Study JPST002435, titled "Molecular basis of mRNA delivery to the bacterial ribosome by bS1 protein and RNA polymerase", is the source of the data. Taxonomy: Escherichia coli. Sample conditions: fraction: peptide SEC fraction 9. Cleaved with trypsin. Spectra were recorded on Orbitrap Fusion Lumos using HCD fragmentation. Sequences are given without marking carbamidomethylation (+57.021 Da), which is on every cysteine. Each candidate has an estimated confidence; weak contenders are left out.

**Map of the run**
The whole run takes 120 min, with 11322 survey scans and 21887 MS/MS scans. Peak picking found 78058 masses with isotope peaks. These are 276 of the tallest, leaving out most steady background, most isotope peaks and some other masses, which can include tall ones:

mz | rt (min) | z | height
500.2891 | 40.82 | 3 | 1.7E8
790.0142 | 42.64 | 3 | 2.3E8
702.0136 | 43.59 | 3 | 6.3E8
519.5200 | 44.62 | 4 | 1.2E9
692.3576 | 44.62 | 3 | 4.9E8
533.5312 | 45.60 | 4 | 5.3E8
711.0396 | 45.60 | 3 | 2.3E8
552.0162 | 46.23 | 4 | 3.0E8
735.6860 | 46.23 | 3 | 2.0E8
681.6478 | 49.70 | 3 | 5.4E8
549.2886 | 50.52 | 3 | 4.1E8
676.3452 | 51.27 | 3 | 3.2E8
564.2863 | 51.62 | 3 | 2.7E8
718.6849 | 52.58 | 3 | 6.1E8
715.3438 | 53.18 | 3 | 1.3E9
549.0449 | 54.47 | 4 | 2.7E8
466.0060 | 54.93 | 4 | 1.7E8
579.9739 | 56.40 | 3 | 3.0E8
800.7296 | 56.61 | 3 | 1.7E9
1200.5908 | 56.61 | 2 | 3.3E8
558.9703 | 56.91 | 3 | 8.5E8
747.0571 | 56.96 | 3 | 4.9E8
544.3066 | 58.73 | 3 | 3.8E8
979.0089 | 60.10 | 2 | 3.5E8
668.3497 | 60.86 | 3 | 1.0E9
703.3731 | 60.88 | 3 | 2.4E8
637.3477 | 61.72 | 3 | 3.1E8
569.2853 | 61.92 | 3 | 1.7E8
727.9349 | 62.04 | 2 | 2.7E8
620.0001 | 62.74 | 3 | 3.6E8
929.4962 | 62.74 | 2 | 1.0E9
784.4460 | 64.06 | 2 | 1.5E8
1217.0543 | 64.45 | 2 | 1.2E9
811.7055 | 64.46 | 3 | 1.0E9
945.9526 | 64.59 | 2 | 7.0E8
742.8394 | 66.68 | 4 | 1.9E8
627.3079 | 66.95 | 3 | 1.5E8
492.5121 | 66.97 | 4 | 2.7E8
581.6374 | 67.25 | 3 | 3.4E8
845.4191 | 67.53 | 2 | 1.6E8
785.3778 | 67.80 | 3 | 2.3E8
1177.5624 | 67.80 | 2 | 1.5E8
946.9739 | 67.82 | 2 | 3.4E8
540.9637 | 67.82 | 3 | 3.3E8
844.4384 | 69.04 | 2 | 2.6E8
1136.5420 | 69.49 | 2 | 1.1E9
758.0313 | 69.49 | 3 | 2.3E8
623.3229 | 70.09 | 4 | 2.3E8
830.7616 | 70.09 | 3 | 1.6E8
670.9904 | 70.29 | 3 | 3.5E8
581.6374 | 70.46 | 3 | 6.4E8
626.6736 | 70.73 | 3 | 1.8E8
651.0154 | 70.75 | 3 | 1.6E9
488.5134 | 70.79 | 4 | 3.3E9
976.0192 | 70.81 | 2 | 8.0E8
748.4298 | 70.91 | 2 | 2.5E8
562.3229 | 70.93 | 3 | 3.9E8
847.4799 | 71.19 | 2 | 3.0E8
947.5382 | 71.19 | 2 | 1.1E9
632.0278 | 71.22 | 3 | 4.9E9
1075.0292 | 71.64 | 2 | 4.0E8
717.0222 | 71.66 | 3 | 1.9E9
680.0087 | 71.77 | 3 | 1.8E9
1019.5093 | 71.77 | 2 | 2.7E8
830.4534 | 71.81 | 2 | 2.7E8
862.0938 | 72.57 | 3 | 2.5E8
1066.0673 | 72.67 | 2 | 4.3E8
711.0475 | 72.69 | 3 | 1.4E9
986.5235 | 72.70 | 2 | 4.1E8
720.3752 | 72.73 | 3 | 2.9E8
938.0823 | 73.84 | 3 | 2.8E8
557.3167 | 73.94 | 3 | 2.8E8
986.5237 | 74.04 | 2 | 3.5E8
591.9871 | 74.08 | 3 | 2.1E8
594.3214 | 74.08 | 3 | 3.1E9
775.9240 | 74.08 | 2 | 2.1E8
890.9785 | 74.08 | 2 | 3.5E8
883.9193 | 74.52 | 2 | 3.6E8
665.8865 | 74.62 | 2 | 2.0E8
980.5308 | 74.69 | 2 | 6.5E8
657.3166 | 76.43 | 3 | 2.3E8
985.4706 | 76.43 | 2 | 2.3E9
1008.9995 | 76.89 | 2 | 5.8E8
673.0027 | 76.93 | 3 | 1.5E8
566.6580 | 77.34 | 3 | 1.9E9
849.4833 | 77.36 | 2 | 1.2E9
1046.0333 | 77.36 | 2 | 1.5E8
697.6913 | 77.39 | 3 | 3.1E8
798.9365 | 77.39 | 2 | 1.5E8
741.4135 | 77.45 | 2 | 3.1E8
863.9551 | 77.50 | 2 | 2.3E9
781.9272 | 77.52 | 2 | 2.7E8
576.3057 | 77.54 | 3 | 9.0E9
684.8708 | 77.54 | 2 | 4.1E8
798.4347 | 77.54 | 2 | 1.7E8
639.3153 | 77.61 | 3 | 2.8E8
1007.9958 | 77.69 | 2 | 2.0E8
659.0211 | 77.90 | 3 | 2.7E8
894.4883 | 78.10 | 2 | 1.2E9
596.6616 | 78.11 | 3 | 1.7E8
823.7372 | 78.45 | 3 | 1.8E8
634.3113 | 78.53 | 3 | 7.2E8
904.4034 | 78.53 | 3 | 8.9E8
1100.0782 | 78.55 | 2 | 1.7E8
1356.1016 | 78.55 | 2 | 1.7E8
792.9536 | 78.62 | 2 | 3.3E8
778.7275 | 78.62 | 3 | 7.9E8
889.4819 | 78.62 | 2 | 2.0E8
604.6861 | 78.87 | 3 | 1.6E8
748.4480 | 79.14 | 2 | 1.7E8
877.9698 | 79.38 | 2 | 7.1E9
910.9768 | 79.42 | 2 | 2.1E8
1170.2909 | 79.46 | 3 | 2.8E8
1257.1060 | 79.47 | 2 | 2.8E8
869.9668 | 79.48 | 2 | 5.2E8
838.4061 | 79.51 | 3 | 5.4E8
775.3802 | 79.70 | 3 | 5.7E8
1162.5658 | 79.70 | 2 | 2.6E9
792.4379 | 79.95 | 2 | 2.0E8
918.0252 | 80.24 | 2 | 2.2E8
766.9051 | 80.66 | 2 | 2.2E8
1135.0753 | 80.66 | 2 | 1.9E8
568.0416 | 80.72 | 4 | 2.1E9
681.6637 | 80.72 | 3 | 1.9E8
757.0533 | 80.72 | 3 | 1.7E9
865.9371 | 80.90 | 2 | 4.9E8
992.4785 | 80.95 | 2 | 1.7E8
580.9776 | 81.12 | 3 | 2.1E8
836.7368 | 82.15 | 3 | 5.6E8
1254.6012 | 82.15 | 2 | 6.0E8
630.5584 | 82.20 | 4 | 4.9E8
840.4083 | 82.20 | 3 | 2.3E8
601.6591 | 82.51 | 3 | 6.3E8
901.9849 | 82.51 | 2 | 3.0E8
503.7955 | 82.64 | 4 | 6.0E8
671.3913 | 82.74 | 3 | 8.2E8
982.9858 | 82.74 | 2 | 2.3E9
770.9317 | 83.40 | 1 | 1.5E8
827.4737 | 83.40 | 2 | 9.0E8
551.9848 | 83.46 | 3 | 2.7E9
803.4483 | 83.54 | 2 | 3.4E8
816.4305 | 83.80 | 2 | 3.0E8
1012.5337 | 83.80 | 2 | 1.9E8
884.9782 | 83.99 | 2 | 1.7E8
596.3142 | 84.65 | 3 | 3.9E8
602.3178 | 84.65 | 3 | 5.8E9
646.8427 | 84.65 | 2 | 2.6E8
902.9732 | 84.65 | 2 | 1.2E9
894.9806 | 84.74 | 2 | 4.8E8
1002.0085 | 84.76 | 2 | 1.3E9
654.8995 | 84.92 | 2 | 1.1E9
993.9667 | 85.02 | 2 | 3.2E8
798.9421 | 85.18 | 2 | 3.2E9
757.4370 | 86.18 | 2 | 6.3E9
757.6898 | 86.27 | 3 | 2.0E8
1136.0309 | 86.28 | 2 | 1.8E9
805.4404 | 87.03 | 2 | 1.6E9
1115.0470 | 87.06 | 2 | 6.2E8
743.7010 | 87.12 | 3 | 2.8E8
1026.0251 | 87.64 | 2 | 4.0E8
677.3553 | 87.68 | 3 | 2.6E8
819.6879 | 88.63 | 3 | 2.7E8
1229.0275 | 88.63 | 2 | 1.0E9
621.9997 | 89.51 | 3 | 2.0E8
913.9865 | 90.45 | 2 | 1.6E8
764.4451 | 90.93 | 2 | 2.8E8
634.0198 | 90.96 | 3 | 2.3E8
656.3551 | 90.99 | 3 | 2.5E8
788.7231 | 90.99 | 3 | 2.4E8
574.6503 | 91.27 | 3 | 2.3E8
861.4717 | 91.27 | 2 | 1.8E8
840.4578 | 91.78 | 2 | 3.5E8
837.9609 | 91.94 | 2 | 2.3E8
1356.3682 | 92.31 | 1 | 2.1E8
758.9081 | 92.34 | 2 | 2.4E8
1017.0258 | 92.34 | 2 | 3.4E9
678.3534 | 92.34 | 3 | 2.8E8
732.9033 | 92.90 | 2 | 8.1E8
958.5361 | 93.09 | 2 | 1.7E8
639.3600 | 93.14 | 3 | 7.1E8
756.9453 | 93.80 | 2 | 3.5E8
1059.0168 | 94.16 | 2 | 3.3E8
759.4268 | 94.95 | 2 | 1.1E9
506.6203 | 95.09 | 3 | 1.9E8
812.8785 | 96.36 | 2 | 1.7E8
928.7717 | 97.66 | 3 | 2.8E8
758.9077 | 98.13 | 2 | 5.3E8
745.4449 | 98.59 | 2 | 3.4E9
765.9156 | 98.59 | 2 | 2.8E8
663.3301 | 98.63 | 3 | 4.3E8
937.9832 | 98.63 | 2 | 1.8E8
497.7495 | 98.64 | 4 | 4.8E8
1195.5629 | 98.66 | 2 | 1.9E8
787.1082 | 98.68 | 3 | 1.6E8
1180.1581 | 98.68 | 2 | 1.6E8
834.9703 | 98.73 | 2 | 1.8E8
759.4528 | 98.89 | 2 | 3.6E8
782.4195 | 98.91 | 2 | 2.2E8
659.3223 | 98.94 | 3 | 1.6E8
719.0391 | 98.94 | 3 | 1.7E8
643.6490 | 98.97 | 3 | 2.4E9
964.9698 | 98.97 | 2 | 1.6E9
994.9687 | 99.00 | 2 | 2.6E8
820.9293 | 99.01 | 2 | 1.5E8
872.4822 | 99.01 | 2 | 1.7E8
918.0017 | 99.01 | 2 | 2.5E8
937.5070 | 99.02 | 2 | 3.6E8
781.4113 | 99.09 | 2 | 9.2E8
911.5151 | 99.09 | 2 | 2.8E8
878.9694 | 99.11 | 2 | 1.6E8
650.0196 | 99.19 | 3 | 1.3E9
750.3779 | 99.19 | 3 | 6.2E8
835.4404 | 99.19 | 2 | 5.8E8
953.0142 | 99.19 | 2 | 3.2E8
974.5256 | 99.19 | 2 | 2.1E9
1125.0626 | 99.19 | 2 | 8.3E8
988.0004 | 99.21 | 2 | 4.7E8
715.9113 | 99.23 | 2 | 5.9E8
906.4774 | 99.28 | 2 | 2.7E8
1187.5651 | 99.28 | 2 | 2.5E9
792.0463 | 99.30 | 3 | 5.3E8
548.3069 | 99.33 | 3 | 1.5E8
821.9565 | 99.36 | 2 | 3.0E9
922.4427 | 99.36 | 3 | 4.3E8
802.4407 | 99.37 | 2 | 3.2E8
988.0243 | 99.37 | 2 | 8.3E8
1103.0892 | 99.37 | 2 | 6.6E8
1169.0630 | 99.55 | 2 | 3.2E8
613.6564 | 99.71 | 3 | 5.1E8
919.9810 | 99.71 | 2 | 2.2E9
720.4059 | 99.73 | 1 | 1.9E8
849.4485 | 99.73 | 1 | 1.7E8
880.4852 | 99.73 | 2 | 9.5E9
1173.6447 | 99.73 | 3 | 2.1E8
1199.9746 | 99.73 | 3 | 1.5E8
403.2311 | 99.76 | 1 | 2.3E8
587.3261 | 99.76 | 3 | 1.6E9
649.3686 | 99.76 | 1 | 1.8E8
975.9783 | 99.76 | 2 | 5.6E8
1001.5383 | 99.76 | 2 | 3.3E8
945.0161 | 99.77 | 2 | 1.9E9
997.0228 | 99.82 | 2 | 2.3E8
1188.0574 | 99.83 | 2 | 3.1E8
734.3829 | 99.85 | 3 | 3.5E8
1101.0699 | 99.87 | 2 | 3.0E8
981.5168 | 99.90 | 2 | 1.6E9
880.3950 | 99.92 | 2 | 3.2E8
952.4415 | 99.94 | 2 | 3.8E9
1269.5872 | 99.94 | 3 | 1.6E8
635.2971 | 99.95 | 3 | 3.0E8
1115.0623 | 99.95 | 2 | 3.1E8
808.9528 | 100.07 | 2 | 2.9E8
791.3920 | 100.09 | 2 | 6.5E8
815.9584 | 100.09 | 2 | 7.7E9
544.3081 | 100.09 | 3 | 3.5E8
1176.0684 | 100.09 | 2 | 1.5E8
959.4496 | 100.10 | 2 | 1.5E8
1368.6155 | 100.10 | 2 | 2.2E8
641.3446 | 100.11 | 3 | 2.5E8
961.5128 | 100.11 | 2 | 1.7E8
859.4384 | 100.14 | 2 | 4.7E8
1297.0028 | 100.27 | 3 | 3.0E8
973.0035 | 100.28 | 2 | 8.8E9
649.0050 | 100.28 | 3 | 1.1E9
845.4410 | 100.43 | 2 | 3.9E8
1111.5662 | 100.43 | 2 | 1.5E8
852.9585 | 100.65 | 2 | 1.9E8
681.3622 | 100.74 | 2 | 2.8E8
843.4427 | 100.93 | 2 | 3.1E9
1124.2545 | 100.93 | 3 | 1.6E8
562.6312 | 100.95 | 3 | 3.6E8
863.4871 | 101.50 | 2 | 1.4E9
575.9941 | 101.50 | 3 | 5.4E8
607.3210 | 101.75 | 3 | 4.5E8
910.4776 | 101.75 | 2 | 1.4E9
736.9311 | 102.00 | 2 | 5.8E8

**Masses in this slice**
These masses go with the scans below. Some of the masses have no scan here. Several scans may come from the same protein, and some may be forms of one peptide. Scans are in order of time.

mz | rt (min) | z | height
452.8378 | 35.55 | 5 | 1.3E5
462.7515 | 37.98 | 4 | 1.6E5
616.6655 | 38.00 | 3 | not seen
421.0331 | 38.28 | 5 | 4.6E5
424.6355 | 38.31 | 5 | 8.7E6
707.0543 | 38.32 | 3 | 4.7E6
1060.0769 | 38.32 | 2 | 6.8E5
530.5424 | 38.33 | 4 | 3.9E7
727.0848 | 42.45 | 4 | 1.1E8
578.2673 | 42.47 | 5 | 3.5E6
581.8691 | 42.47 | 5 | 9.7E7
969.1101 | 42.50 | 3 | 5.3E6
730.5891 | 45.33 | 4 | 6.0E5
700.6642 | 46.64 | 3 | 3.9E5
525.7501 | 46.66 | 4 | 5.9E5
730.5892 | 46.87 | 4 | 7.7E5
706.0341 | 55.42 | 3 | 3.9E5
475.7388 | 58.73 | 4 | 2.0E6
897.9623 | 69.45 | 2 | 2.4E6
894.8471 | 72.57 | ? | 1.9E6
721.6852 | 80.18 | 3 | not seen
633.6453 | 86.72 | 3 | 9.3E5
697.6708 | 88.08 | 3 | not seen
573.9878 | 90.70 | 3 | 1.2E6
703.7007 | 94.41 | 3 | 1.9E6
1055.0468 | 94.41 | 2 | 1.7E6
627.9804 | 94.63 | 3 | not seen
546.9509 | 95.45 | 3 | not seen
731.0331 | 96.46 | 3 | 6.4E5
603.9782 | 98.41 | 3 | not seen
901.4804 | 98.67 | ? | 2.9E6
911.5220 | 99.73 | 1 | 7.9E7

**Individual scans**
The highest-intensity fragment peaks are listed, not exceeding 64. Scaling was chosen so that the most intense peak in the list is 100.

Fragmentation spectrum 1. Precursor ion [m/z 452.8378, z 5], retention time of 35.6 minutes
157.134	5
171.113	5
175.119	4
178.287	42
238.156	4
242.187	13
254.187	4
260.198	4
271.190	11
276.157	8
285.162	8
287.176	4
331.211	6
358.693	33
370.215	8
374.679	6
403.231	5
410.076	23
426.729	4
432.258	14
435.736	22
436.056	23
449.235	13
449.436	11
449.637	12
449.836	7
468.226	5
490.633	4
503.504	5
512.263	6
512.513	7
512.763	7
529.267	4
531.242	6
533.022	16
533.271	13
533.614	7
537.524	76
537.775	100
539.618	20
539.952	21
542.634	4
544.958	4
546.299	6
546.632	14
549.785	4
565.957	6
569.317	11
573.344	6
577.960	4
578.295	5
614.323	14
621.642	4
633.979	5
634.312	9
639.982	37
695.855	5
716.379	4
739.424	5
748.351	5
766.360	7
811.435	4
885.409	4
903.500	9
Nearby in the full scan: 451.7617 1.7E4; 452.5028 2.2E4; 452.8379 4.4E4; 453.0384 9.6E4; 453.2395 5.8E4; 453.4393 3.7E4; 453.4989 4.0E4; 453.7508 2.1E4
Putative peptide: ITKGEDLREQGYMGLHTVGR (near certain, 99%)
Source protein: Peptidase B (pepB, P58473)
Fragment annotation:
175.119: y1
276.157: y5-H2O++
285.162: y5++
331.211: y3
370.215: y7++
426.729: y8-H2O++
432.258: y4
435.736: y8++
449.235: p-H2O^5
449.436: p-NH3^5
449.637: p-NH3^5 isotope
449.836: p-NH3^5 2nd isotope
539.618: y14+++
539.952: y14+++ isotope
569.317: y5
577.960: y15+++
578.295: y15+++ isotope
614.323: b11++
639.982: y17+++
695.855: b12++
739.424: y7

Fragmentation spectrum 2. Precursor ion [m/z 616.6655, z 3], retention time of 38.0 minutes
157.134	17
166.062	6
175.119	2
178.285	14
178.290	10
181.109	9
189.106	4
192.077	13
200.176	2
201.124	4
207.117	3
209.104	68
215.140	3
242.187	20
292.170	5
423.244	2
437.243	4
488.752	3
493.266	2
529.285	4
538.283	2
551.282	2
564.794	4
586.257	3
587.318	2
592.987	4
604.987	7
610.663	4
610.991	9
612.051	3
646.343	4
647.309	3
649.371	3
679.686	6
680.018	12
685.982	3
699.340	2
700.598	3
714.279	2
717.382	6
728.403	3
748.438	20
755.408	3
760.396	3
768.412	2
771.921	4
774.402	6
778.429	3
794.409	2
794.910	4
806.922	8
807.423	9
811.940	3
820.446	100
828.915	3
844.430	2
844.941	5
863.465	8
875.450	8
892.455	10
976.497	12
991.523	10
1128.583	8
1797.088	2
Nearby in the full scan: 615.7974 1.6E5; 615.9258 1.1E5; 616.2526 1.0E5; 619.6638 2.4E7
Putative peptide: no reliable match

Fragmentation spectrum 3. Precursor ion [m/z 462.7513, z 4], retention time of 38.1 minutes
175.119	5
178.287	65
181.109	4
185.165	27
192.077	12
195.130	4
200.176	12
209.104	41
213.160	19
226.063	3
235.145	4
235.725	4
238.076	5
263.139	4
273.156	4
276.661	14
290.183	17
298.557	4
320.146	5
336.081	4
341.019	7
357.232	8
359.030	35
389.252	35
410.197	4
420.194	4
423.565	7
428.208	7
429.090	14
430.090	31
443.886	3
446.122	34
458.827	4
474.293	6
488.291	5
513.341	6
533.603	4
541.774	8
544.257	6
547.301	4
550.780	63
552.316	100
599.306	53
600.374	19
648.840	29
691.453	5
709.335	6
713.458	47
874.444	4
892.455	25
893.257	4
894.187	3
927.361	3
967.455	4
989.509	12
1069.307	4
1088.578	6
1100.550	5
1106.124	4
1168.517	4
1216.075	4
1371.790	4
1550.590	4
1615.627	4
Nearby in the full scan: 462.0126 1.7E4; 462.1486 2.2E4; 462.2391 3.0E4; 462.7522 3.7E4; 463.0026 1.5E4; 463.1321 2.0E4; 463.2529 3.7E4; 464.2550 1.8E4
Putative peptide: AHPSLTLHQDPVYVTR[Methyl] (long shot, 30%); or something unlisted (likely, 70%)
Source protein: PEP-dependent dihydroxyacetone kinase, dihydroxyacetone-binding subunit DhaK (dhaK, P76015), if the peptide is right
Fragment annotation:
181.109: a2
195.130: y3++
209.104: b2
235.145: int(VY-CO)
263.139: int(VY)
273.156: y2-NH3
276.661: y4++
290.183: y2
389.252: y3
541.774: b10-H2O++
547.301: y14+++
550.780: b10++
552.316: y4
599.306: b11++
648.840: b12++
1100.550: b10

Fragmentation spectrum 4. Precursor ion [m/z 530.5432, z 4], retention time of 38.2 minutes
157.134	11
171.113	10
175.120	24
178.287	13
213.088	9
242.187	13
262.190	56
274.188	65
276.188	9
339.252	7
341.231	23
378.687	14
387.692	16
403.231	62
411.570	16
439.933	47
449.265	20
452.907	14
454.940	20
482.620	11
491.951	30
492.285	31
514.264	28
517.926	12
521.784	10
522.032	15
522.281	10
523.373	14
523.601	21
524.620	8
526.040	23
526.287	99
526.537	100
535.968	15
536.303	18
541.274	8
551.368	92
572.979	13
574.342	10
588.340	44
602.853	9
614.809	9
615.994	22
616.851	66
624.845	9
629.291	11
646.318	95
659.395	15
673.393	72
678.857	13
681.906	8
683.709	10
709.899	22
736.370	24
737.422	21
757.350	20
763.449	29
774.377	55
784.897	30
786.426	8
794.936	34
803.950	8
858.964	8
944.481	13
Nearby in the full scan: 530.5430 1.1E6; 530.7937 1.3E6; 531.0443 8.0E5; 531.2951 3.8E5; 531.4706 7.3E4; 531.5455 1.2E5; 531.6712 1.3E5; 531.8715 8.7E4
Putative peptide: ALRPLPDKFHGLQDQEVR (near certain, 99%)
Source protein: Lysine--tRNA ligase, heat inducible (lysU, P0A8N6)
Fragment annotation:
157.134: a2
171.113: int(GL)
175.120: y1
213.088: int(PD)
274.188: y2
276.188: b5++
341.231: b3
378.687: y6-H2O++
387.692: y6++
403.231: y3
411.570: b11+++
449.265: b12+++
452.907: y11+++
491.951: b13+++
492.285: b13+++ isotope
514.264: y4-NH3
523.373: a5
523.601: y13+++
526.040: p-H2O++++
526.287: p-NH3++++
526.537: p-NH3++++ isotope
541.274: y9++
551.368: b5
572.979: b15+++
588.340: b10++
614.809: y10++
615.994: b16+++
616.851: b11++
629.291: y5-NH3
646.318: y5
673.393: b12++
678.857: y11++
736.370: y12++
737.422: b13++
757.350: y6-NH3
763.449: b7
774.377: y6
784.897: y13++
786.426: b14-NH3++
794.936: b14++
858.964: b15++
944.481: y8

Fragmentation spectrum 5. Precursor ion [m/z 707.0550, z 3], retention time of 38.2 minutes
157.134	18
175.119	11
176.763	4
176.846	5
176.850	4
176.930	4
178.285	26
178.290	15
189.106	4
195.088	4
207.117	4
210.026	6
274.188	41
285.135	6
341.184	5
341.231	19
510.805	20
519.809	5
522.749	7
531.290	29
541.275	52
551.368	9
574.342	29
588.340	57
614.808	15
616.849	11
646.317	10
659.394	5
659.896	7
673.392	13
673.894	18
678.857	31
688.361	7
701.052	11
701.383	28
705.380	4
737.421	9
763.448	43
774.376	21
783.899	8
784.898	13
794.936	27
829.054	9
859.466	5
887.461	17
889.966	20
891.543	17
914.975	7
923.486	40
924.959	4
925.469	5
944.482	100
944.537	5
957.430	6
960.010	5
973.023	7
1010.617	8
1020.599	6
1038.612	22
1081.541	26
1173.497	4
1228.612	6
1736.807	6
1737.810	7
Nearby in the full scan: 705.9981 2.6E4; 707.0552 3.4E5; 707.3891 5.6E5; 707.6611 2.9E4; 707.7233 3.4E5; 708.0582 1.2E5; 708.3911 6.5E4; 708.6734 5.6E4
The same neutral mass as scan 4, at another charge and at about the same time. The peaks in common include that scan's y2, y5, y6, y8, y9++, y10++, y11++ and y13++.
Putative peptide: ALRPLPDKFHGLQDQEVR (near certain, 99%)
Source protein: Lysine--tRNA ligase, heat inducible (lysU, P0A8N6)
Fragment annotation:
157.134: a2
175.119: y1
195.088: int(HG)
274.188: y2
285.135: int(FH)
341.184: int(PDK)
341.231: b3
510.805: b9-H2O++
519.809: b9++
531.290: y4
541.275: y9++
551.368: b5
588.340: b10++
614.808: y10++
616.849: b11++
646.317: y5
673.392: b12++
673.894: b12++ isotope
678.857: y11++
701.052: p-H2O+++
701.383: p-NH3+++
737.421: b13++
763.448: b7
774.376: y6
784.898: y13++
794.936: b14++
887.461: y7
889.966: y15++
891.543: b8
914.975: b16-NH3++
923.486: b16++
944.482: y8
973.023: b17++
1010.617: a9
1020.599: b9-H2O
1038.612: b9
1081.541: y9
1228.612: y10

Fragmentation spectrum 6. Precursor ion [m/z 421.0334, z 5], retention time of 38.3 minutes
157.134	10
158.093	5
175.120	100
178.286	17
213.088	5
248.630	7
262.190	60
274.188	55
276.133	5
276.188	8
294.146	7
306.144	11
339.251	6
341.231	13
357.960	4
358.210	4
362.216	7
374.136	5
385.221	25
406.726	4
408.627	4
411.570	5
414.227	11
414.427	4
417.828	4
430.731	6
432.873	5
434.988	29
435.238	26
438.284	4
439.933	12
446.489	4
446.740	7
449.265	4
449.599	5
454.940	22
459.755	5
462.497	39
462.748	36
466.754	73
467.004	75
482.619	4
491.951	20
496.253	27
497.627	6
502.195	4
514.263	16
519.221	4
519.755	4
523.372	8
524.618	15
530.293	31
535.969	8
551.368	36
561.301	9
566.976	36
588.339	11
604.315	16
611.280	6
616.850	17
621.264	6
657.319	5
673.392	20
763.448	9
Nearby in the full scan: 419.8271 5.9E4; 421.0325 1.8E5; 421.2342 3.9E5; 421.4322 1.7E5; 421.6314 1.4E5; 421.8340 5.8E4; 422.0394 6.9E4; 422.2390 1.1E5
Relative to scan 5, this peptide measures about 18.01 Da lighter. The peaks in common include that scan's b3, b5, b7, b10++, b11++, b12++, y1 and y2.
Putative peptide: ALRPLPDKFHGLQDQE[Dehydrated]VR (toss-up, 55%); or ALRPLPDKFHGLQD[Dehydrated]QEVR (long shot, 35%)
Localization is not certain.
Source protein: Lysine--tRNA ligase, heat inducible (lysU, P0A8N6)
Fragment annotation for the first candidate:
157.134: a2
158.093: y1-NH3
175.120: y1
213.088: int(PD)
248.630: y4-NH3++
274.188: y2
276.188: b5++
306.144: y5-NH3++
341.231: b3
385.221: y3
411.570: b11+++
438.284: b4
449.265: b12+++
449.599: b12+++ isotope
491.951: b13+++
496.253: y4-NH3
523.372: a5
530.293: b14+++
551.368: b5
588.339: b10++
611.280: y5-NH3
616.850: b11++
673.392: b12++
763.448: b7

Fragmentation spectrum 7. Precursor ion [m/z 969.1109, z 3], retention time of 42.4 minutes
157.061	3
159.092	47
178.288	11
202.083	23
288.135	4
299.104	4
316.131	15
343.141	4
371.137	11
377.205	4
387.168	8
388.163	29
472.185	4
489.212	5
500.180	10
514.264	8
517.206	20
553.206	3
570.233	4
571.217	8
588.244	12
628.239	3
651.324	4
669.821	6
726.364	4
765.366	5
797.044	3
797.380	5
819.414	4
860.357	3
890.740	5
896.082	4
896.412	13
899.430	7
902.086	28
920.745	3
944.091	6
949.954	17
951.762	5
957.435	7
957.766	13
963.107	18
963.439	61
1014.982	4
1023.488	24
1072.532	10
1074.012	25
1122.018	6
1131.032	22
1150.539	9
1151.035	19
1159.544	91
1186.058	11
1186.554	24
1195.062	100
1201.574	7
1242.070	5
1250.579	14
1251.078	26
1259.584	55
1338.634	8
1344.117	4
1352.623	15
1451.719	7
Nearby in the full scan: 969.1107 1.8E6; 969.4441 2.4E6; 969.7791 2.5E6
Putative peptide: SNWEAGNTFTCSVLHEGLHNHHTEK (near certain, 99%)
Fragment annotation:
159.092: imm. W
202.083: b2
288.135: int(WE-CO)
316.131: int(WE)
371.137: b3-NH3
377.205: y3
387.168: int(WEA)
388.163: b3
489.212: a4
500.180: b4-NH3
514.264: y4
517.206: b4
570.233: b5-H2O
571.217: b5-NH3
588.244: b5
628.239: b6-NH3
651.324: y5
669.821: y11++
726.364: y12++
765.366: y6
819.414: y14++
860.357: b8
899.430: y15++
902.086: y23+++
949.954: y16++
963.107: p-H2O+++
963.439: p-NH3+++
1014.982: y17-NH3++
1023.488: y17++
1072.532: y9
1074.012: y18++
1131.032: y19++
1150.539: y20-H2O++
1151.035: y20-NH3++
1159.544: y20++
1186.058: y21-H2O++
1186.554: y21-NH3++
1195.062: y21++
1201.574: y10
1250.579: y22-H2O++
1251.078: y22-NH3++
1259.584: y22++
1338.634: y11
1344.117: y23-NH3++
1352.623: y23++
1451.719: y12

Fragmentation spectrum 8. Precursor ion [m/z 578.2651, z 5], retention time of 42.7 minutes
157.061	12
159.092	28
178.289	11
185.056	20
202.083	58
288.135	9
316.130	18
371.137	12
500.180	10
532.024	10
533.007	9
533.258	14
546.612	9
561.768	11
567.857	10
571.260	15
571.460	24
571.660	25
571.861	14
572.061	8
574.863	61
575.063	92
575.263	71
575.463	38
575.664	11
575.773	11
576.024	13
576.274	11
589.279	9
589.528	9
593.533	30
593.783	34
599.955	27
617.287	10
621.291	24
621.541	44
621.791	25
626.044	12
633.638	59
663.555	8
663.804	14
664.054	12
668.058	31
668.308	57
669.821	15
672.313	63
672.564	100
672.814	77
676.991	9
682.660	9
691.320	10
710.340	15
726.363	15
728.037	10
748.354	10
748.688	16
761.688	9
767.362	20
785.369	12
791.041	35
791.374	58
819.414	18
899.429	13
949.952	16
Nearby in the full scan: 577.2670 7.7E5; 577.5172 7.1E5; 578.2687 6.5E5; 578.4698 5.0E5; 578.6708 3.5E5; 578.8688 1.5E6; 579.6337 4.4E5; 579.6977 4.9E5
Putative peptide: SNWEAGNT[Dehydrated]FTCSVLHEGLHNHHTEK (long shot, 25%); or SNWE[Dehydrated]AGNTFTCSVLHEGLHNHHTEK (long shot, 10%); or something unlisted (likely, 65%)
Localization is not certain.
Fragment annotation for the first candidate:
159.092: imm. W
185.056: b2-NH3
202.083: b2
371.137: b3-NH3
500.180: b4-NH3
546.612: y14+++
574.863: p-NH3^5
575.063: p-NH3^5 isotope
575.263: p-NH3^5 2nd isotope
575.463: p-NH3^5 3rd isotope
599.955: y15+++
633.638: y16+++
669.821: y11++
682.660: y17+++
710.340: y18+++
726.363: y12++
748.354: y19+++
748.688: y19+++ isotope
767.362: y20+++
791.041: y21+++
791.374: y21+++ isotope
819.414: y14++
899.429: y15++
949.952: y16++

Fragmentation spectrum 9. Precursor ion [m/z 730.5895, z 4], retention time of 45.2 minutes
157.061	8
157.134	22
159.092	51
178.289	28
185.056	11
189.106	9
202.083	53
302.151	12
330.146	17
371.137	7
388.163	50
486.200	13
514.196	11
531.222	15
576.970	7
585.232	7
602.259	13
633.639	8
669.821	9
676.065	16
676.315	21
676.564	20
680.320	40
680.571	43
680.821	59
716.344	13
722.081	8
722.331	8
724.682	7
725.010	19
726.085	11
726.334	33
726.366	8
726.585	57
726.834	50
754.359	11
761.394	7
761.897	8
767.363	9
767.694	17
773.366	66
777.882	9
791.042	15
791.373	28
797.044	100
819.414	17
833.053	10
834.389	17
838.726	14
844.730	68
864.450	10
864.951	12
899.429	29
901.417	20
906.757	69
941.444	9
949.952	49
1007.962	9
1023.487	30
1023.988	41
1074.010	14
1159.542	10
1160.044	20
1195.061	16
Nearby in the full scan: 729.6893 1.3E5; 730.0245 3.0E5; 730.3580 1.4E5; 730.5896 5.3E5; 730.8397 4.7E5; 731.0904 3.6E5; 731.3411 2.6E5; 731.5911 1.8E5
Compared with scan 7, this peptide measures about 14.02 Da heavier. Shared peaks include that scan's y12++, y14++, y15++, y16++, y17++, y18++, y20++ and y21++. Moved by the same mass, divided by the ion's charge: that scan's b4 to 531.222, b5 to 602.259, y23+++ to 906.757.
Putative peptide: SNWE[Methyl]AGNTFTCSVLHEGLHNHHTEK (very likely, 90%)
Fragment annotation:
159.092: imm. W
185.056: b2-NH3
189.106: y3++
202.083: b2
302.151: int(WE[Methyl]-CO)
330.146: int(WE[Methyl])
371.137: b3-NH3
388.163: b3
514.196: b4-NH3
531.222: b4
585.232: b5-NH3
602.259: b5
633.639: y16+++
669.821: y11++
680.320: y23++++
680.571: y23++++ isotope
680.821: y23++++ 2nd isotope
716.344: y18+++
726.085: p-H2O++++
726.334: p-NH3++++
726.366: y12++
726.585: p-NH3++++ isotope
726.834: p-NH3++++ 2nd isotope
754.359: y19+++
773.366: y20+++
797.044: y21+++
819.414: y14++
844.730: y22+++
899.429: y15++
906.757: y23+++
941.444: y16-NH3++
949.952: y16++
1023.487: y17++
1023.988: y17++ isotope
1074.010: y18++
1159.542: y20++
1160.044: y20++ isotope
1195.061: y21++

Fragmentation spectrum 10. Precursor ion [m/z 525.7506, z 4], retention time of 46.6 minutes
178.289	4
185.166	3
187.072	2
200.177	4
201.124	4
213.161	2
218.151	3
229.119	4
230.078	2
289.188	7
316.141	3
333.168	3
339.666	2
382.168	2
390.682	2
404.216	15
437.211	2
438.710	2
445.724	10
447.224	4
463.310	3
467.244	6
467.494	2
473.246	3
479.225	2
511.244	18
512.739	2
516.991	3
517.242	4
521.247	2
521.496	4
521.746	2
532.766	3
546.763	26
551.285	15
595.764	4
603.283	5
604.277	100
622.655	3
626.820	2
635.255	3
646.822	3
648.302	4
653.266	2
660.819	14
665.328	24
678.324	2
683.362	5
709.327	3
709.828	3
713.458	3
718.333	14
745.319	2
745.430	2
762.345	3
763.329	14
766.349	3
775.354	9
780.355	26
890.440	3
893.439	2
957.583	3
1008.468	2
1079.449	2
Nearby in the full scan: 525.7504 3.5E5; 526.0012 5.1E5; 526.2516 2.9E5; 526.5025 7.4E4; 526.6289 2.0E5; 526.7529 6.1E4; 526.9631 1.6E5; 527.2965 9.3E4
Putative peptide: KYRPETDMADLDNFDAAK (near certain, 99%)
Source protein: Lysine--tRNA ligase, heat inducible (lysU, P0A8N6)
Fragment annotation:
187.072: int(AD)
201.124: y2-NH3
218.151: y2
229.119: int(DL)
230.078: int(DN)
289.188: y3
333.168: y6++
382.168: y7-NH3++
390.682: y7++
404.216: y4
437.211: b7-NH3++
438.710: y8-NH3++
445.724: b7++
447.224: y8++
479.225: b12+++
511.244: b8++
517.242: b13+++
521.247: p-H2O++++
521.496: p-NH3++++
521.746: p-NH3++++ isotope
546.763: b9++
551.285: y5
595.764: b10-NH3++
604.277: b10++
648.302: y6-NH3
660.819: b11++
665.328: y6
709.327: b12-H2O++
709.828: b12-H2O++ isotope
718.333: b12++
762.345: y7-H2O
763.329: y7-NH3
766.349: b13-H2O++
775.354: b13++
780.355: y7
890.440: b7
893.439: y8
1008.468: y9

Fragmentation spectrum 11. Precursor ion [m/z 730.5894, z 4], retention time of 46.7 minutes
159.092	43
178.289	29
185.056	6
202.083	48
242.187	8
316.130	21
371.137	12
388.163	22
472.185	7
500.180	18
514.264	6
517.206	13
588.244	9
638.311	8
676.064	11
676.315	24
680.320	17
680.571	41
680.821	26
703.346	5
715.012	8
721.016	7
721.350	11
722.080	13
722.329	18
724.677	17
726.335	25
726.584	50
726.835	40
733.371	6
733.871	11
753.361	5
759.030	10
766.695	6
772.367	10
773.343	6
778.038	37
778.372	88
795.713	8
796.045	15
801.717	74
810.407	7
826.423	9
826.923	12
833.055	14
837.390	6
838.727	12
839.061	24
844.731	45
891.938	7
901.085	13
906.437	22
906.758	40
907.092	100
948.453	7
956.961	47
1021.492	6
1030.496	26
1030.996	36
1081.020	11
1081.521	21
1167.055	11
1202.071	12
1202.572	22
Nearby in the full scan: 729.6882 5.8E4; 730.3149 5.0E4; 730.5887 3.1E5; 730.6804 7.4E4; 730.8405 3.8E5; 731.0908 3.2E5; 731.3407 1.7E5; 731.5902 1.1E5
The same precursor as scan 9, but 2 min later. A modification may sit on another residue here, which would move the fragments between the two sites. Shared peaks include that scan's b2, b3, y22+++, y23+++ and y23++++.
Putative peptide: SNWEAGNTFTCSVLHE[Methyl]GLHNHHTEK (likely, 70%); or SNWEAGNTFTCSVLHEGLHNHHTE[Methyl]K (long shot, 10%); or something unlisted (long shot, 20%)
Localization is not certain.
Fragment annotation for the first candidate:
159.092: imm. W
185.056: b2-NH3
202.083: b2
316.130: int(WE)
371.137: b3-NH3
388.163: b3
500.180: b4-NH3
514.264: y4
517.206: b4
588.244: b5
638.311: y16+++
680.320: y23++++
680.571: y23++++ isotope
680.821: y23++++ 2nd isotope
721.016: y18+++
721.350: y18+++ isotope
726.335: p-NH3++++
726.584: p-NH3++++ isotope
726.835: p-NH3++++ 2nd isotope
733.371: y12++
759.030: y19+++
778.038: y20+++
778.372: y20+++ isotope
801.717: y21+++
826.423: y14++
826.923: y14++ isotope
844.731: y22+++
906.437: y15++
906.758: y23+++
907.092: y23+++ isotope
948.453: y16-NH3++
956.961: y16++
1021.492: y17-H2O++
1030.496: y17++
1030.996: y17++ isotope
1081.020: y18++
1081.521: y18++ isotope
1202.071: y21++
1202.572: y21++ isotope

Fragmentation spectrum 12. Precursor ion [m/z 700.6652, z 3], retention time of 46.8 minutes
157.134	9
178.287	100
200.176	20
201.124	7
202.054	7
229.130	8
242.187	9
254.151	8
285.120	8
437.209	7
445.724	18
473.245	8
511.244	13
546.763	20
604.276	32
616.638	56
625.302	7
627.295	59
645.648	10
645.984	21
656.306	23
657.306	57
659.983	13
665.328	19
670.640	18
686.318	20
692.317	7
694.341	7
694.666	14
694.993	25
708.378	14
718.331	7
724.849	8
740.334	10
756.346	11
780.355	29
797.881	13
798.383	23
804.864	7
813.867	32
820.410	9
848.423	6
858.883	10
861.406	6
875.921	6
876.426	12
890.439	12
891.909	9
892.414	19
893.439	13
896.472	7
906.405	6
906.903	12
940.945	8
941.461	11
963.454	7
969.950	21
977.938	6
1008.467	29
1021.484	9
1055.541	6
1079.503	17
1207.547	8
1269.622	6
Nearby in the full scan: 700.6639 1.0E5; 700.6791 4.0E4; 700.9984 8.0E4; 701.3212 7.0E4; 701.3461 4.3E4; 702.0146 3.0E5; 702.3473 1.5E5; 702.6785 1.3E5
The same neutral mass as scan 10, at another charge and at about the same time. The peaks in common include that scan's b8++, b9++, b10++, b12++, y6, y7, y8 and y9.
Putative peptide: KYRPETDMADLDNFDAAK (very likely, 90%)
Source protein: Lysine--tRNA ligase, heat inducible (lysU, P0A8N6)
Fragment annotation:
201.124: y2-NH3
437.209: b7-NH3++
445.724: b7++
511.244: b8++
546.763: b9++
604.276: b10++
665.328: y6
694.666: p-H2O+++
694.993: p-NH3+++
718.331: b12++
780.355: y7
890.439: b7
893.439: y8
906.405: b15++
906.903: b15++ isotope
977.938: y17-NH3++
1008.467: y9
1021.484: b8
1079.503: y10
1207.547: b10

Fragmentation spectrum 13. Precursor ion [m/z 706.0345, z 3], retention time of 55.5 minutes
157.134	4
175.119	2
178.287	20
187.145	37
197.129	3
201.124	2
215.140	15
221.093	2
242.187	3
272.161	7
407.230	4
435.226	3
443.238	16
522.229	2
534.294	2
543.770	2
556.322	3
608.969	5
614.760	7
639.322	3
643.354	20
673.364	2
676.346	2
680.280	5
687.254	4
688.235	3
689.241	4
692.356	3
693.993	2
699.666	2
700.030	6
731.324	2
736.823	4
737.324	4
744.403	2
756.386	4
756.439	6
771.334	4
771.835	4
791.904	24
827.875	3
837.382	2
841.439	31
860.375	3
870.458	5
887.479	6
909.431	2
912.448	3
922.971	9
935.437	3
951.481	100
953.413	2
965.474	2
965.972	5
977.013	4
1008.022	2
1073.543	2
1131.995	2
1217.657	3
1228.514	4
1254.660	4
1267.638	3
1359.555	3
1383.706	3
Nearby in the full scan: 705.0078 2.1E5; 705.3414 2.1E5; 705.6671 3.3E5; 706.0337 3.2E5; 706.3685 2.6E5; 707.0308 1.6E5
Putative peptide: TLGYVAQEGESEKYSLTLK (very likely, 90%)
Source protein: HTH-type transcriptional regulator KdgR (kdgR, P76268)
Fragment annotation:
187.145: a2
197.129: b2-H2O
201.124: int(SL)
215.140: b2
221.093: int(GY)
242.187: y2-H2O
272.161: b3
407.230: a4
435.226: b4
534.294: b5
692.356: y12++
700.030: p-H2O+++
756.386: y13++
791.904: y14++
841.439: y15++
922.971: y16++
951.481: y17++
1008.022: y18++
1254.660: y11
1383.706: y12
Apparently also in the isolation window: IHGLADCM[Oxidation]QGEMISLPGNR, 3+, precursor 705.67. Ions: y1 175.119, y4 443.238, y5 556.322, y6 643.354, y7 756.439, y8 887.479, y10 1073.543, b11 1228.514, b12 1359.555

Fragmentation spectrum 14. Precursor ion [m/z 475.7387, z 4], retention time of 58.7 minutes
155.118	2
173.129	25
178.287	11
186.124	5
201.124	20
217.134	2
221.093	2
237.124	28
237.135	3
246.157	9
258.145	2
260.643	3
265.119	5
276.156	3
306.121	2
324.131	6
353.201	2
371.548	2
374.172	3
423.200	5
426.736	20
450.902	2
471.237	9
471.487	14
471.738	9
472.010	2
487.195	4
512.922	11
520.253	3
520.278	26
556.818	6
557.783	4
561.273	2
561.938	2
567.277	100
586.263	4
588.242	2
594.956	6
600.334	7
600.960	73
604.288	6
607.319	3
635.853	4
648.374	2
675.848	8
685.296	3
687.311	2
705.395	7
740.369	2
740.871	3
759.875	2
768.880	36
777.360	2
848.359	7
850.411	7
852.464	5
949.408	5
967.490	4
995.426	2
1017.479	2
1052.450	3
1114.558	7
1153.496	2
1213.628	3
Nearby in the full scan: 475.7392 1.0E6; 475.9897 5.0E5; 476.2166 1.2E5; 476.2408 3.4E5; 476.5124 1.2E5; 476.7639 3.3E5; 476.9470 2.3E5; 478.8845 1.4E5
Putative peptide: VTYGEHVFDFGKPFEK (near certain, 99%)
Source protein: Lysine--tRNA ligase, heat inducible (lysU, P0A8N6)
Fragment annotation:
173.129: a2
186.124: int(GK)
201.124: b2
221.093: int(YG)
237.124: int(TY-CO)
237.135: int(HV)
258.145: y2-H2O
260.643: y4++
265.119: int(TY)
276.156: y2
306.121: int(GEH-H2O)
324.131: int(GEH)
353.201: y6++
374.172: int(PFE)
423.200: int(GEHV)
426.736: y7++
450.902: y11+++
471.237: p-H2O++++
471.487: p-NH3++++
471.738: p-NH3++++ isotope
487.195: int(YGEH)
512.922: y13+++
520.278: y4
557.783: y9++
567.277: y14+++
600.960: y15+++
607.319: y10++
648.374: y5
675.848: y11++
687.311: b6
705.395: y6
740.369: y12++
740.871: y12++ isotope
759.875: y13-H2O++
768.880: y13++
850.411: y14++
852.464: y7
967.490: y8
1114.558: y9
1213.628: y10

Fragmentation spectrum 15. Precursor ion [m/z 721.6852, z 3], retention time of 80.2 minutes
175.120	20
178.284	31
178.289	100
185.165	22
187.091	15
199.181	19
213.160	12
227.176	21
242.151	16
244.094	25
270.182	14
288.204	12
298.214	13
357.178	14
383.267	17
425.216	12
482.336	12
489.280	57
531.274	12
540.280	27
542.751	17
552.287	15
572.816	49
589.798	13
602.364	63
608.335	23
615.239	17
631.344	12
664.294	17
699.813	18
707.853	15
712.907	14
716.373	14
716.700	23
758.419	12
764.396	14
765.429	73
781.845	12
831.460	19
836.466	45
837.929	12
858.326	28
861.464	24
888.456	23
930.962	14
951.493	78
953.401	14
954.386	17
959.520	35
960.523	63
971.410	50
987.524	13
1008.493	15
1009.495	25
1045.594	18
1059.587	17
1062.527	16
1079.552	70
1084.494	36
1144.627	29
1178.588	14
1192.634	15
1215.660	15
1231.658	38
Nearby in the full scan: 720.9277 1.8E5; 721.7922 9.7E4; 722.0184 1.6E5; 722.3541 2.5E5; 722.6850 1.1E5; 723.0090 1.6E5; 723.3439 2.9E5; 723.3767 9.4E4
Putative peptide: GGEQNEDQLLQDAYLNSLR (near certain, 99%)
Source protein: O-acetyl-ADP-ribose deacetylase (ymdB, P0A8D8)
Fragment annotation:
175.120: y1
199.181: int(LL-CO)
227.176: int(LL)
242.151: int(QL)
244.094: b3
288.204: y2
357.178: int(DQL)
489.280: y4
531.274: y9-H2O++
540.280: y9++
602.364: y5
615.239: b6
765.429: y6
836.466: y7
858.326: b8
951.493: y8
953.401: b9-H2O
954.386: b9-NH3
971.410: b9
1062.527: y9-NH3
1079.552: y9
1084.494: b10
1192.634: y10

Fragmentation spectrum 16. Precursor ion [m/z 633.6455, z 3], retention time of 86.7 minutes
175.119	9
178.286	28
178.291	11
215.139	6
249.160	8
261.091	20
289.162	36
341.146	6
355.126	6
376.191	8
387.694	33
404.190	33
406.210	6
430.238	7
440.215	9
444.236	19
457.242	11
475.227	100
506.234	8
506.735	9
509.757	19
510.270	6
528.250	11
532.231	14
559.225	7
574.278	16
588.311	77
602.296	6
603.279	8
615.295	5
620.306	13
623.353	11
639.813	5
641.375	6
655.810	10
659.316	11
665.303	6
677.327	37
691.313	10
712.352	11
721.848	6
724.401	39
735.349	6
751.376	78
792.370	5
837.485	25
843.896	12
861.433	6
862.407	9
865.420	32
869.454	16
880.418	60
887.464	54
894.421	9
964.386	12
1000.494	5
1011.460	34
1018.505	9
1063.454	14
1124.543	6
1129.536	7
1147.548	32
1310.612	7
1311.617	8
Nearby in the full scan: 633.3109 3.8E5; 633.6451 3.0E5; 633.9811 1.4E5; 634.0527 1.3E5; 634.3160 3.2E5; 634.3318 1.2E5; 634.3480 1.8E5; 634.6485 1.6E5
Putative peptide: QQTVYGPLMEYIADNR picked at isotope +1 (very likely, 90%)
Fragment annotation:
175.119: y1
261.091: int(ME)
289.162: y2
341.146: b3-NH3
376.191: y6++
404.190: y3
440.215: b4-NH3
457.242: b4
475.227: y4
506.234: y8++
506.735: y8++ isotope
588.311: y5
602.296: b5-H2O
603.279: b5-NH3
620.306: b5
639.813: y11++
659.316: b6-H2O
677.327: b6
751.376: y6
862.407: y7-H2O
869.454: b8-H2O
880.418: y7
887.464: b8
1000.494: b9-H2O
1011.460: y8
1018.505: b9
1124.543: y9
1129.536: b10-H2O
1147.548: b10
1310.612: b11
1311.617: b11 isotope

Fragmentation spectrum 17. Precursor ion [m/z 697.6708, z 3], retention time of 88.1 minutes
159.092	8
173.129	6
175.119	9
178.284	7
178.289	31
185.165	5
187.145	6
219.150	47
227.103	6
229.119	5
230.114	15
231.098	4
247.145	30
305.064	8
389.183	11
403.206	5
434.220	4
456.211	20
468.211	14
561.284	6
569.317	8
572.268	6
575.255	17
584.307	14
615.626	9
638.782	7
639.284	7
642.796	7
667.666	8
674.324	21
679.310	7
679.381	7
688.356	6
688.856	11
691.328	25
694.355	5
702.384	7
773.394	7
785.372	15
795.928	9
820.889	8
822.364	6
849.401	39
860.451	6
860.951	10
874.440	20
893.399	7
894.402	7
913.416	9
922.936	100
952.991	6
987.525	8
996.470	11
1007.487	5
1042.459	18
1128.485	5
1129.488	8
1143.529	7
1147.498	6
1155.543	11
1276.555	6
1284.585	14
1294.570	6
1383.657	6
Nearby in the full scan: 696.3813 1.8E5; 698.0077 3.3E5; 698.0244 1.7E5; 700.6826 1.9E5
Putative peptide: VFFGAWVEIENDDGVTHR (near certain, 99%)
Source protein: Transcription elongation factor GreB (greB, P64274)
Fragment annotation:
159.092: imm. W
175.119: y1
219.150: a2
229.119: int(VE)
247.145: b2
569.317: y5
615.626: y16+++
642.796: y11++
785.372: y13++
820.889: y14++
849.401: y15++
913.416: y8
922.936: y16++
996.470: y17++
1042.459: y9
1155.543: y10
1284.585: y11
1383.657: y12

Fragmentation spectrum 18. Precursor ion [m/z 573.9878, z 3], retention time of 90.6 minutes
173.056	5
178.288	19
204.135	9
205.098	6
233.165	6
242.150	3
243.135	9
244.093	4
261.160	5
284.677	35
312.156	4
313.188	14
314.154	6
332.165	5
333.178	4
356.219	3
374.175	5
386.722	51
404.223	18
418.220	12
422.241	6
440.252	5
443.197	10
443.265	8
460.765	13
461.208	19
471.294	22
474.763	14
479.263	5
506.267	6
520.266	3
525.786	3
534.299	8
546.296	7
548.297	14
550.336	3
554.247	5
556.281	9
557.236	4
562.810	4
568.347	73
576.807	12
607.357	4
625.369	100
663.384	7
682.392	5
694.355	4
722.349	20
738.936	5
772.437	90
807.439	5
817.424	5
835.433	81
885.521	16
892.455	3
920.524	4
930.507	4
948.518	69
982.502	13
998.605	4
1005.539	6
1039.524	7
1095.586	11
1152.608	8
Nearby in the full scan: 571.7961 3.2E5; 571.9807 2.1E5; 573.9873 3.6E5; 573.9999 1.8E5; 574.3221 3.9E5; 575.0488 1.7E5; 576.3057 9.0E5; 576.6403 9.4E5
Putative peptide: GDALDHLLIFGPPGLGK (near certain, 99%)
Source protein: Holliday junction branch migration complex subunit RuvB (ruvB, P0A813)
Fragment annotation:
173.056: b2
204.135: y2
205.098: int(FG)
233.165: int(IF-CO)
244.093: b3
261.160: int(IF)
284.677: y6++
313.188: y7++
386.722: y8++
418.220: b8++
422.241: int(PPGLG)
443.265: y9++
471.294: y5
474.763: b9++
479.263: int(LDHL)
548.297: b10++
568.347: y6
576.807: b11++
625.369: y7
682.392: y13++
694.355: a7
722.349: b7
738.936: y14++
772.437: y8
807.439: a8
817.424: b8-H2O
835.433: b8
885.521: y9
920.524: a9
930.507: b9-H2O
948.518: b9
998.605: y10
1095.586: b10
1152.608: b11

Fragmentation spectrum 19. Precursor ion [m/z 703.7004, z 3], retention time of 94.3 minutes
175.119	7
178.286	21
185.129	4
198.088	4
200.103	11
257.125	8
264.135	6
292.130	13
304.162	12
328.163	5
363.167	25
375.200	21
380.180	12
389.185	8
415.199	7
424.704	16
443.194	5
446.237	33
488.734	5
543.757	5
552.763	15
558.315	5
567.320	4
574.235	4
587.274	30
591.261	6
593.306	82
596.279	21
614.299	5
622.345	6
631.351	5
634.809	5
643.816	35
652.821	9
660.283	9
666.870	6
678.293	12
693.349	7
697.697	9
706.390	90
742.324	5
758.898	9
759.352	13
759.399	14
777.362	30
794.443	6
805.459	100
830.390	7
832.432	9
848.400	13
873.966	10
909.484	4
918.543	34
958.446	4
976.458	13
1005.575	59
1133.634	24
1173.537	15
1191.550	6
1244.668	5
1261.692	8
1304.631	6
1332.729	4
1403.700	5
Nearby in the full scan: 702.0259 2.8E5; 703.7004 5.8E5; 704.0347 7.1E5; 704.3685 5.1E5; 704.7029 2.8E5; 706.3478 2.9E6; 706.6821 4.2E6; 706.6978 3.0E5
Putative peptide: QYAPMSVAQQSLVLFAAER (near certain, 99%)
Source protein: ATP synthase subunit alpha (atpA, P0ABB2)
Fragment annotation:
175.119: y1
200.103: int(AQ)
257.125: int(QQ)
264.135: a2
292.130: b2
304.162: y2
328.163: int(AQQ)
363.167: b3
375.200: y3
389.185: int(MSVA)
415.199: int(PMSV)
443.194: b4-NH3
446.237: y4
558.315: y10-H2O++
567.320: y10++
574.235: b5-NH3
591.261: b5
593.306: y5
614.299: int(PMSVAQ)
622.345: y11-H2O++
631.351: y11++
660.283: b6-H2O
666.870: y12++
678.293: b6
697.697: p-H2O+++
706.390: y6
759.352: b7-H2O
777.362: b7
805.459: y7
830.390: b8-H2O
848.400: b8
873.966: y16++
909.484: y17++
918.543: y8
958.446: b9-H2O
976.458: b9
1005.575: y9
1133.634: y10
1173.537: b11-H2O
1191.550: b11
1244.668: y11-NH3
1261.692: y11
1304.631: b12
1332.729: y12
1403.700: b13

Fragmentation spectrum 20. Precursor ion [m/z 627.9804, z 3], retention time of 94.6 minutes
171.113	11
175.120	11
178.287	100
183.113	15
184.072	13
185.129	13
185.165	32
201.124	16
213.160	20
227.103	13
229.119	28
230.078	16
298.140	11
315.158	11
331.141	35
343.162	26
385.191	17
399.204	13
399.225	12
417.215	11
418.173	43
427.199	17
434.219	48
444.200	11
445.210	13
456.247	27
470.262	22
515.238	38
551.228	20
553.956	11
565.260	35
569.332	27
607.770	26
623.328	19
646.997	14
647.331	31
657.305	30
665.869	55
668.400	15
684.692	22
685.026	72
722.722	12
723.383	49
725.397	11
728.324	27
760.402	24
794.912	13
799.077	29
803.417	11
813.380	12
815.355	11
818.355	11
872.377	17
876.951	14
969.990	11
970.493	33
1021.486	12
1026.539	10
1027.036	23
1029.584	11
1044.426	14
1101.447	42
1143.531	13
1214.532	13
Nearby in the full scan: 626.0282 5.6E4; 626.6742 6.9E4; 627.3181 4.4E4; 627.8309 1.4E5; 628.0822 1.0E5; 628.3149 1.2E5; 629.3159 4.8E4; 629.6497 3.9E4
Putative peptide: GIDALVVIGGDGSYMGAMR (near certain, 98%)
Source protein: ATP-dependent 6-phosphofructokinase isozyme 1 (pfkA, P0A797)
Fragment annotation:
171.113: b2
175.120: y1
230.078: int(GGD)
343.162: int(IGGD)
399.225: int(DALV)
434.219: y4
470.262: b5
551.228: y11++
565.260: y5
569.332: b6
607.770: y12++
657.305: y13++
668.400: b7
728.324: y6
815.355: y7
872.377: y8
1044.426: y10
1101.447: y11
1214.532: y12

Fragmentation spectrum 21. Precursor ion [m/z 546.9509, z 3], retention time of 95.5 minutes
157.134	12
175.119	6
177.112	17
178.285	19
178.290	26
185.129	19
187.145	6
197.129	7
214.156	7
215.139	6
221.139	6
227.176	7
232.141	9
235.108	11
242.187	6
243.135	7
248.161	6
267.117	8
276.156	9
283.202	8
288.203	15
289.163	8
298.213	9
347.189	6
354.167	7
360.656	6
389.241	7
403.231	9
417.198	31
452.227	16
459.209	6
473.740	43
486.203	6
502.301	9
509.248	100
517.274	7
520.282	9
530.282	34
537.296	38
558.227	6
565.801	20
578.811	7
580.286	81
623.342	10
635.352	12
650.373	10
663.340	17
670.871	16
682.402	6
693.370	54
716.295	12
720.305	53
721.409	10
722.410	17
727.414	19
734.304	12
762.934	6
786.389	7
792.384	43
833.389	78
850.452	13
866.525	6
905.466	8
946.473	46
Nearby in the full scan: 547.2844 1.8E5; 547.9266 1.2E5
Putative peptide: M[Oxidation]GAYAID[Dehydrated]LLLAGYGGR (likely, 80%); or something unlisted (long shot, 20%)
Source protein: ATP-dependent 6-phosphofructokinase isozyme 1 (pfkA, P0A797), if the peptide is right
Fragment annotation:
157.134: int(AI-CO)
175.119: y1
185.129: int(AI)
227.176: int(LL)
232.141: y2
235.108: int(AY)
289.163: y3
298.213: int(LLA)
347.189: y7++
452.227: y4
509.248: y5
580.286: y6
693.370: y7
720.305: b7
833.389: b8
946.473: b9

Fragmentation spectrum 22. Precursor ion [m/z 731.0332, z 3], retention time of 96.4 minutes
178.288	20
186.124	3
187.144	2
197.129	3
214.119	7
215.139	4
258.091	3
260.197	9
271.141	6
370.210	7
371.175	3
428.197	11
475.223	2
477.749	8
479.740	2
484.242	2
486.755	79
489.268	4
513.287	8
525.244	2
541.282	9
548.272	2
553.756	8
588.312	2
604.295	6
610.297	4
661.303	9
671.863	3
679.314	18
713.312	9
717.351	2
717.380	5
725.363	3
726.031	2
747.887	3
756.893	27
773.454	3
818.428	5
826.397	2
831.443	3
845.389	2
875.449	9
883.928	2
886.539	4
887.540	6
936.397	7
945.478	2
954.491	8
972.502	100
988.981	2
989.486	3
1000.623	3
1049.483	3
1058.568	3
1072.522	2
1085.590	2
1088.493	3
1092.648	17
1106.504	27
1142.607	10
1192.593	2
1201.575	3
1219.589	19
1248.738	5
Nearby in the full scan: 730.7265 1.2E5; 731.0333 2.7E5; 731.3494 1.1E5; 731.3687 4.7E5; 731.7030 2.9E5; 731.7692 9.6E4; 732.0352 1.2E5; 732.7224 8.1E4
Putative peptide: LTEMGFPCIGLPGTIDNDIK (near certain, 99%)
Source protein: ATP-dependent 6-phosphofructokinase isozyme 1 (pfkA, P0A797)
Fragment annotation:
187.144: a2
197.129: b2-H2O
215.139: b2
258.091: int(PC)
260.197: y2
371.175: int(PCI)
428.197: int(PCIG)
475.223: b4
477.749: y9-H2O++
484.242: int(PGTID)
486.755: y9++
489.268: y4
541.282: int(PCIGL)
604.295: y5
661.303: b6-H2O
679.314: b6
717.380: y6
725.363: p-NH3+++
747.887: y14-H2O++
756.893: y14++
818.428: y7
875.449: y8
936.397: b8
954.491: y9-H2O
972.502: y9
988.981: y18++
989.486: y18++ isotope
1049.483: b9
1085.590: y10
1088.493: b10-H2O
1106.504: b10
1142.607: y11
1201.575: b11-H2O
1219.589: b11

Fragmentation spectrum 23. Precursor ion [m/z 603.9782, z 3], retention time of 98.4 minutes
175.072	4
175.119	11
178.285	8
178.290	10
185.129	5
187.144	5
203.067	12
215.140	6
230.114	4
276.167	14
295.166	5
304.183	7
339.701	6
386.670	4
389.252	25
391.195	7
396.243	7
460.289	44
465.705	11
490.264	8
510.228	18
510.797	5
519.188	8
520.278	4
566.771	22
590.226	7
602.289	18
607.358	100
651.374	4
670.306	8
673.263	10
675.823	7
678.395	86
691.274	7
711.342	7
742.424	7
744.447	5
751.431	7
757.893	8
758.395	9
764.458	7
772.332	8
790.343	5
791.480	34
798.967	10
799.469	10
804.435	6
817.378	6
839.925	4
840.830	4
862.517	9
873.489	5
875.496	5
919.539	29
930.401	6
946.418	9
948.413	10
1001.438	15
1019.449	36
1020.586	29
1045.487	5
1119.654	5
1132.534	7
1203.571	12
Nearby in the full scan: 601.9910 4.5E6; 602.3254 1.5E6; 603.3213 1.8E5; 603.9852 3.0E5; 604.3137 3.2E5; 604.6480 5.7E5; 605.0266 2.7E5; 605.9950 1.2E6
Putative peptide: SDMGGAATVTGALAFAITR (near certain, 99%)
Source protein: Peptidase B (pepB, P58473)
Fragment annotation:
175.072: a2
175.119: y1
185.129: int(AL)
187.144: int(IT-CO)
203.067: b2
215.140: int(IT)
230.114: int(TGA)
276.167: y2
304.183: y5++
339.701: y6++
389.252: y3
396.243: y7++
460.289: y4
510.797: y10++
519.188: b6
590.226: b7
607.358: y5
673.263: b8-H2O
678.395: y6
691.274: b8
772.332: b9-H2O
790.343: b9
791.480: y7
804.435: y17++
862.517: y8
919.539: y9
930.401: b11-H2O
948.413: b11
1001.438: b12-H2O
1019.449: b12
1020.586: y10
1119.654: y11
1132.534: b13
1203.571: b14

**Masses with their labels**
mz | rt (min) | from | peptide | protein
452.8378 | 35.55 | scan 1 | ITKGEDLREQGYMGLHTVGR | pepB
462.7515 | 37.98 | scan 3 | AHPSLTLHQDPVYVTR[Methyl] (only a guess) | dhaK, if the peptide is right
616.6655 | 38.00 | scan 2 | unknown | -
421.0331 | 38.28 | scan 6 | ALRPLPDKFHGLQDQE[Dehydrated]VR (site uncertain) | lysU
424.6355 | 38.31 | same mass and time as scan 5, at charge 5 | ALRPLPDKFHGLQDQEVR | lysU
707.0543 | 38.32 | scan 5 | ALRPLPDKFHGLQDQEVR | lysU
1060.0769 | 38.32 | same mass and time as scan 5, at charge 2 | ALRPLPDKFHGLQDQEVR | lysU
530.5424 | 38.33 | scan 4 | ALRPLPDKFHGLQDQEVR | lysU
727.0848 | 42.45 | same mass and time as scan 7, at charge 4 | SNWEAGNTFTCSVLHEGLHNHHTEK | -
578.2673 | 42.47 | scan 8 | SNWEAGNT[Dehydrated]FTCSVLHEGLHNHHTEK (only a guess) | -
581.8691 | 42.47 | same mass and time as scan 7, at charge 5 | SNWEAGNTFTCSVLHEGLHNHHTEK | -
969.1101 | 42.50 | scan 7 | SNWEAGNTFTCSVLHEGLHNHHTEK | -
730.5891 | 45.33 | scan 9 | SNWE[Methyl]AGNTFTCSVLHEGLHNHHTEK | -
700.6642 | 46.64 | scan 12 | KYRPETDMADLDNFDAAK | lysU
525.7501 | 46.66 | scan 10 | KYRPETDMADLDNFDAAK | lysU
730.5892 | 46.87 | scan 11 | SNWEAGNTFTCSVLHE[Methyl]GLHNHHTEK (uncertain) | -
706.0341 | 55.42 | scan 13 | TLGYVAQEGESEKYSLTLK | kdgR
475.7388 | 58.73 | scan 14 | VTYGEHVFDFGKPFEK | lysU
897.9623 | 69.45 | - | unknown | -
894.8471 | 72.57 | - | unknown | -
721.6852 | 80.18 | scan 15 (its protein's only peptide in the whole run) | GGEQNEDQLLQDAYLNSLR | ymdB (rests on one peptide)
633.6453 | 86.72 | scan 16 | QQTVYGPLMEYIADNR picked at isotope +1 | -
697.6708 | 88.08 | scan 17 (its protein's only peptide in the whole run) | VFFGAWVEIENDDGVTHR | greB (rests on one peptide)
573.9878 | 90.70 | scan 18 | GDALDHLLIFGPPGLGK | ruvB
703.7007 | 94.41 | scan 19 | QYAPMSVAQQSLVLFAAER | atpA
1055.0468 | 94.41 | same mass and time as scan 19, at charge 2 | QYAPMSVAQQSLVLFAAER | atpA
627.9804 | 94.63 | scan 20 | GIDALVVIGGDGSYMGAMR | pfkA
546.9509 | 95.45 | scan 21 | M[Oxidation]GAYAID[Dehydrated]LLLAGYGGR (uncertain) | pfkA, if the peptide is right
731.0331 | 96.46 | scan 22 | LTEMGFPCIGLPGTIDNDIK | pfkA
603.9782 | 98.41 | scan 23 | SDMGGAATVTGALAFAITR | pepB
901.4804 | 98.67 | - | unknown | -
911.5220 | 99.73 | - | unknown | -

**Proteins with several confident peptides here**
- Scans 1 and 23: 2 peptides of Peptidase B (pepB, P58473). These scans cover residues 146-165 and 217-235 of its 427 residues.
- Scans 4, 5, 6, 10, 12 and 14: 3 peptides of Lysine--tRNA ligase, heat inducible (lysU, P0A8N6). These scans cover residues 149-166, 311-326 and 335-352 of its 505 residues.
- Scans 20 and 22: 2 peptides of ATP-dependent 6-phosphofructokinase isozyme 1 (pfkA, P0A797). These scans cover residues 94-132 of its 320 residues. Scan 21 may belong here too.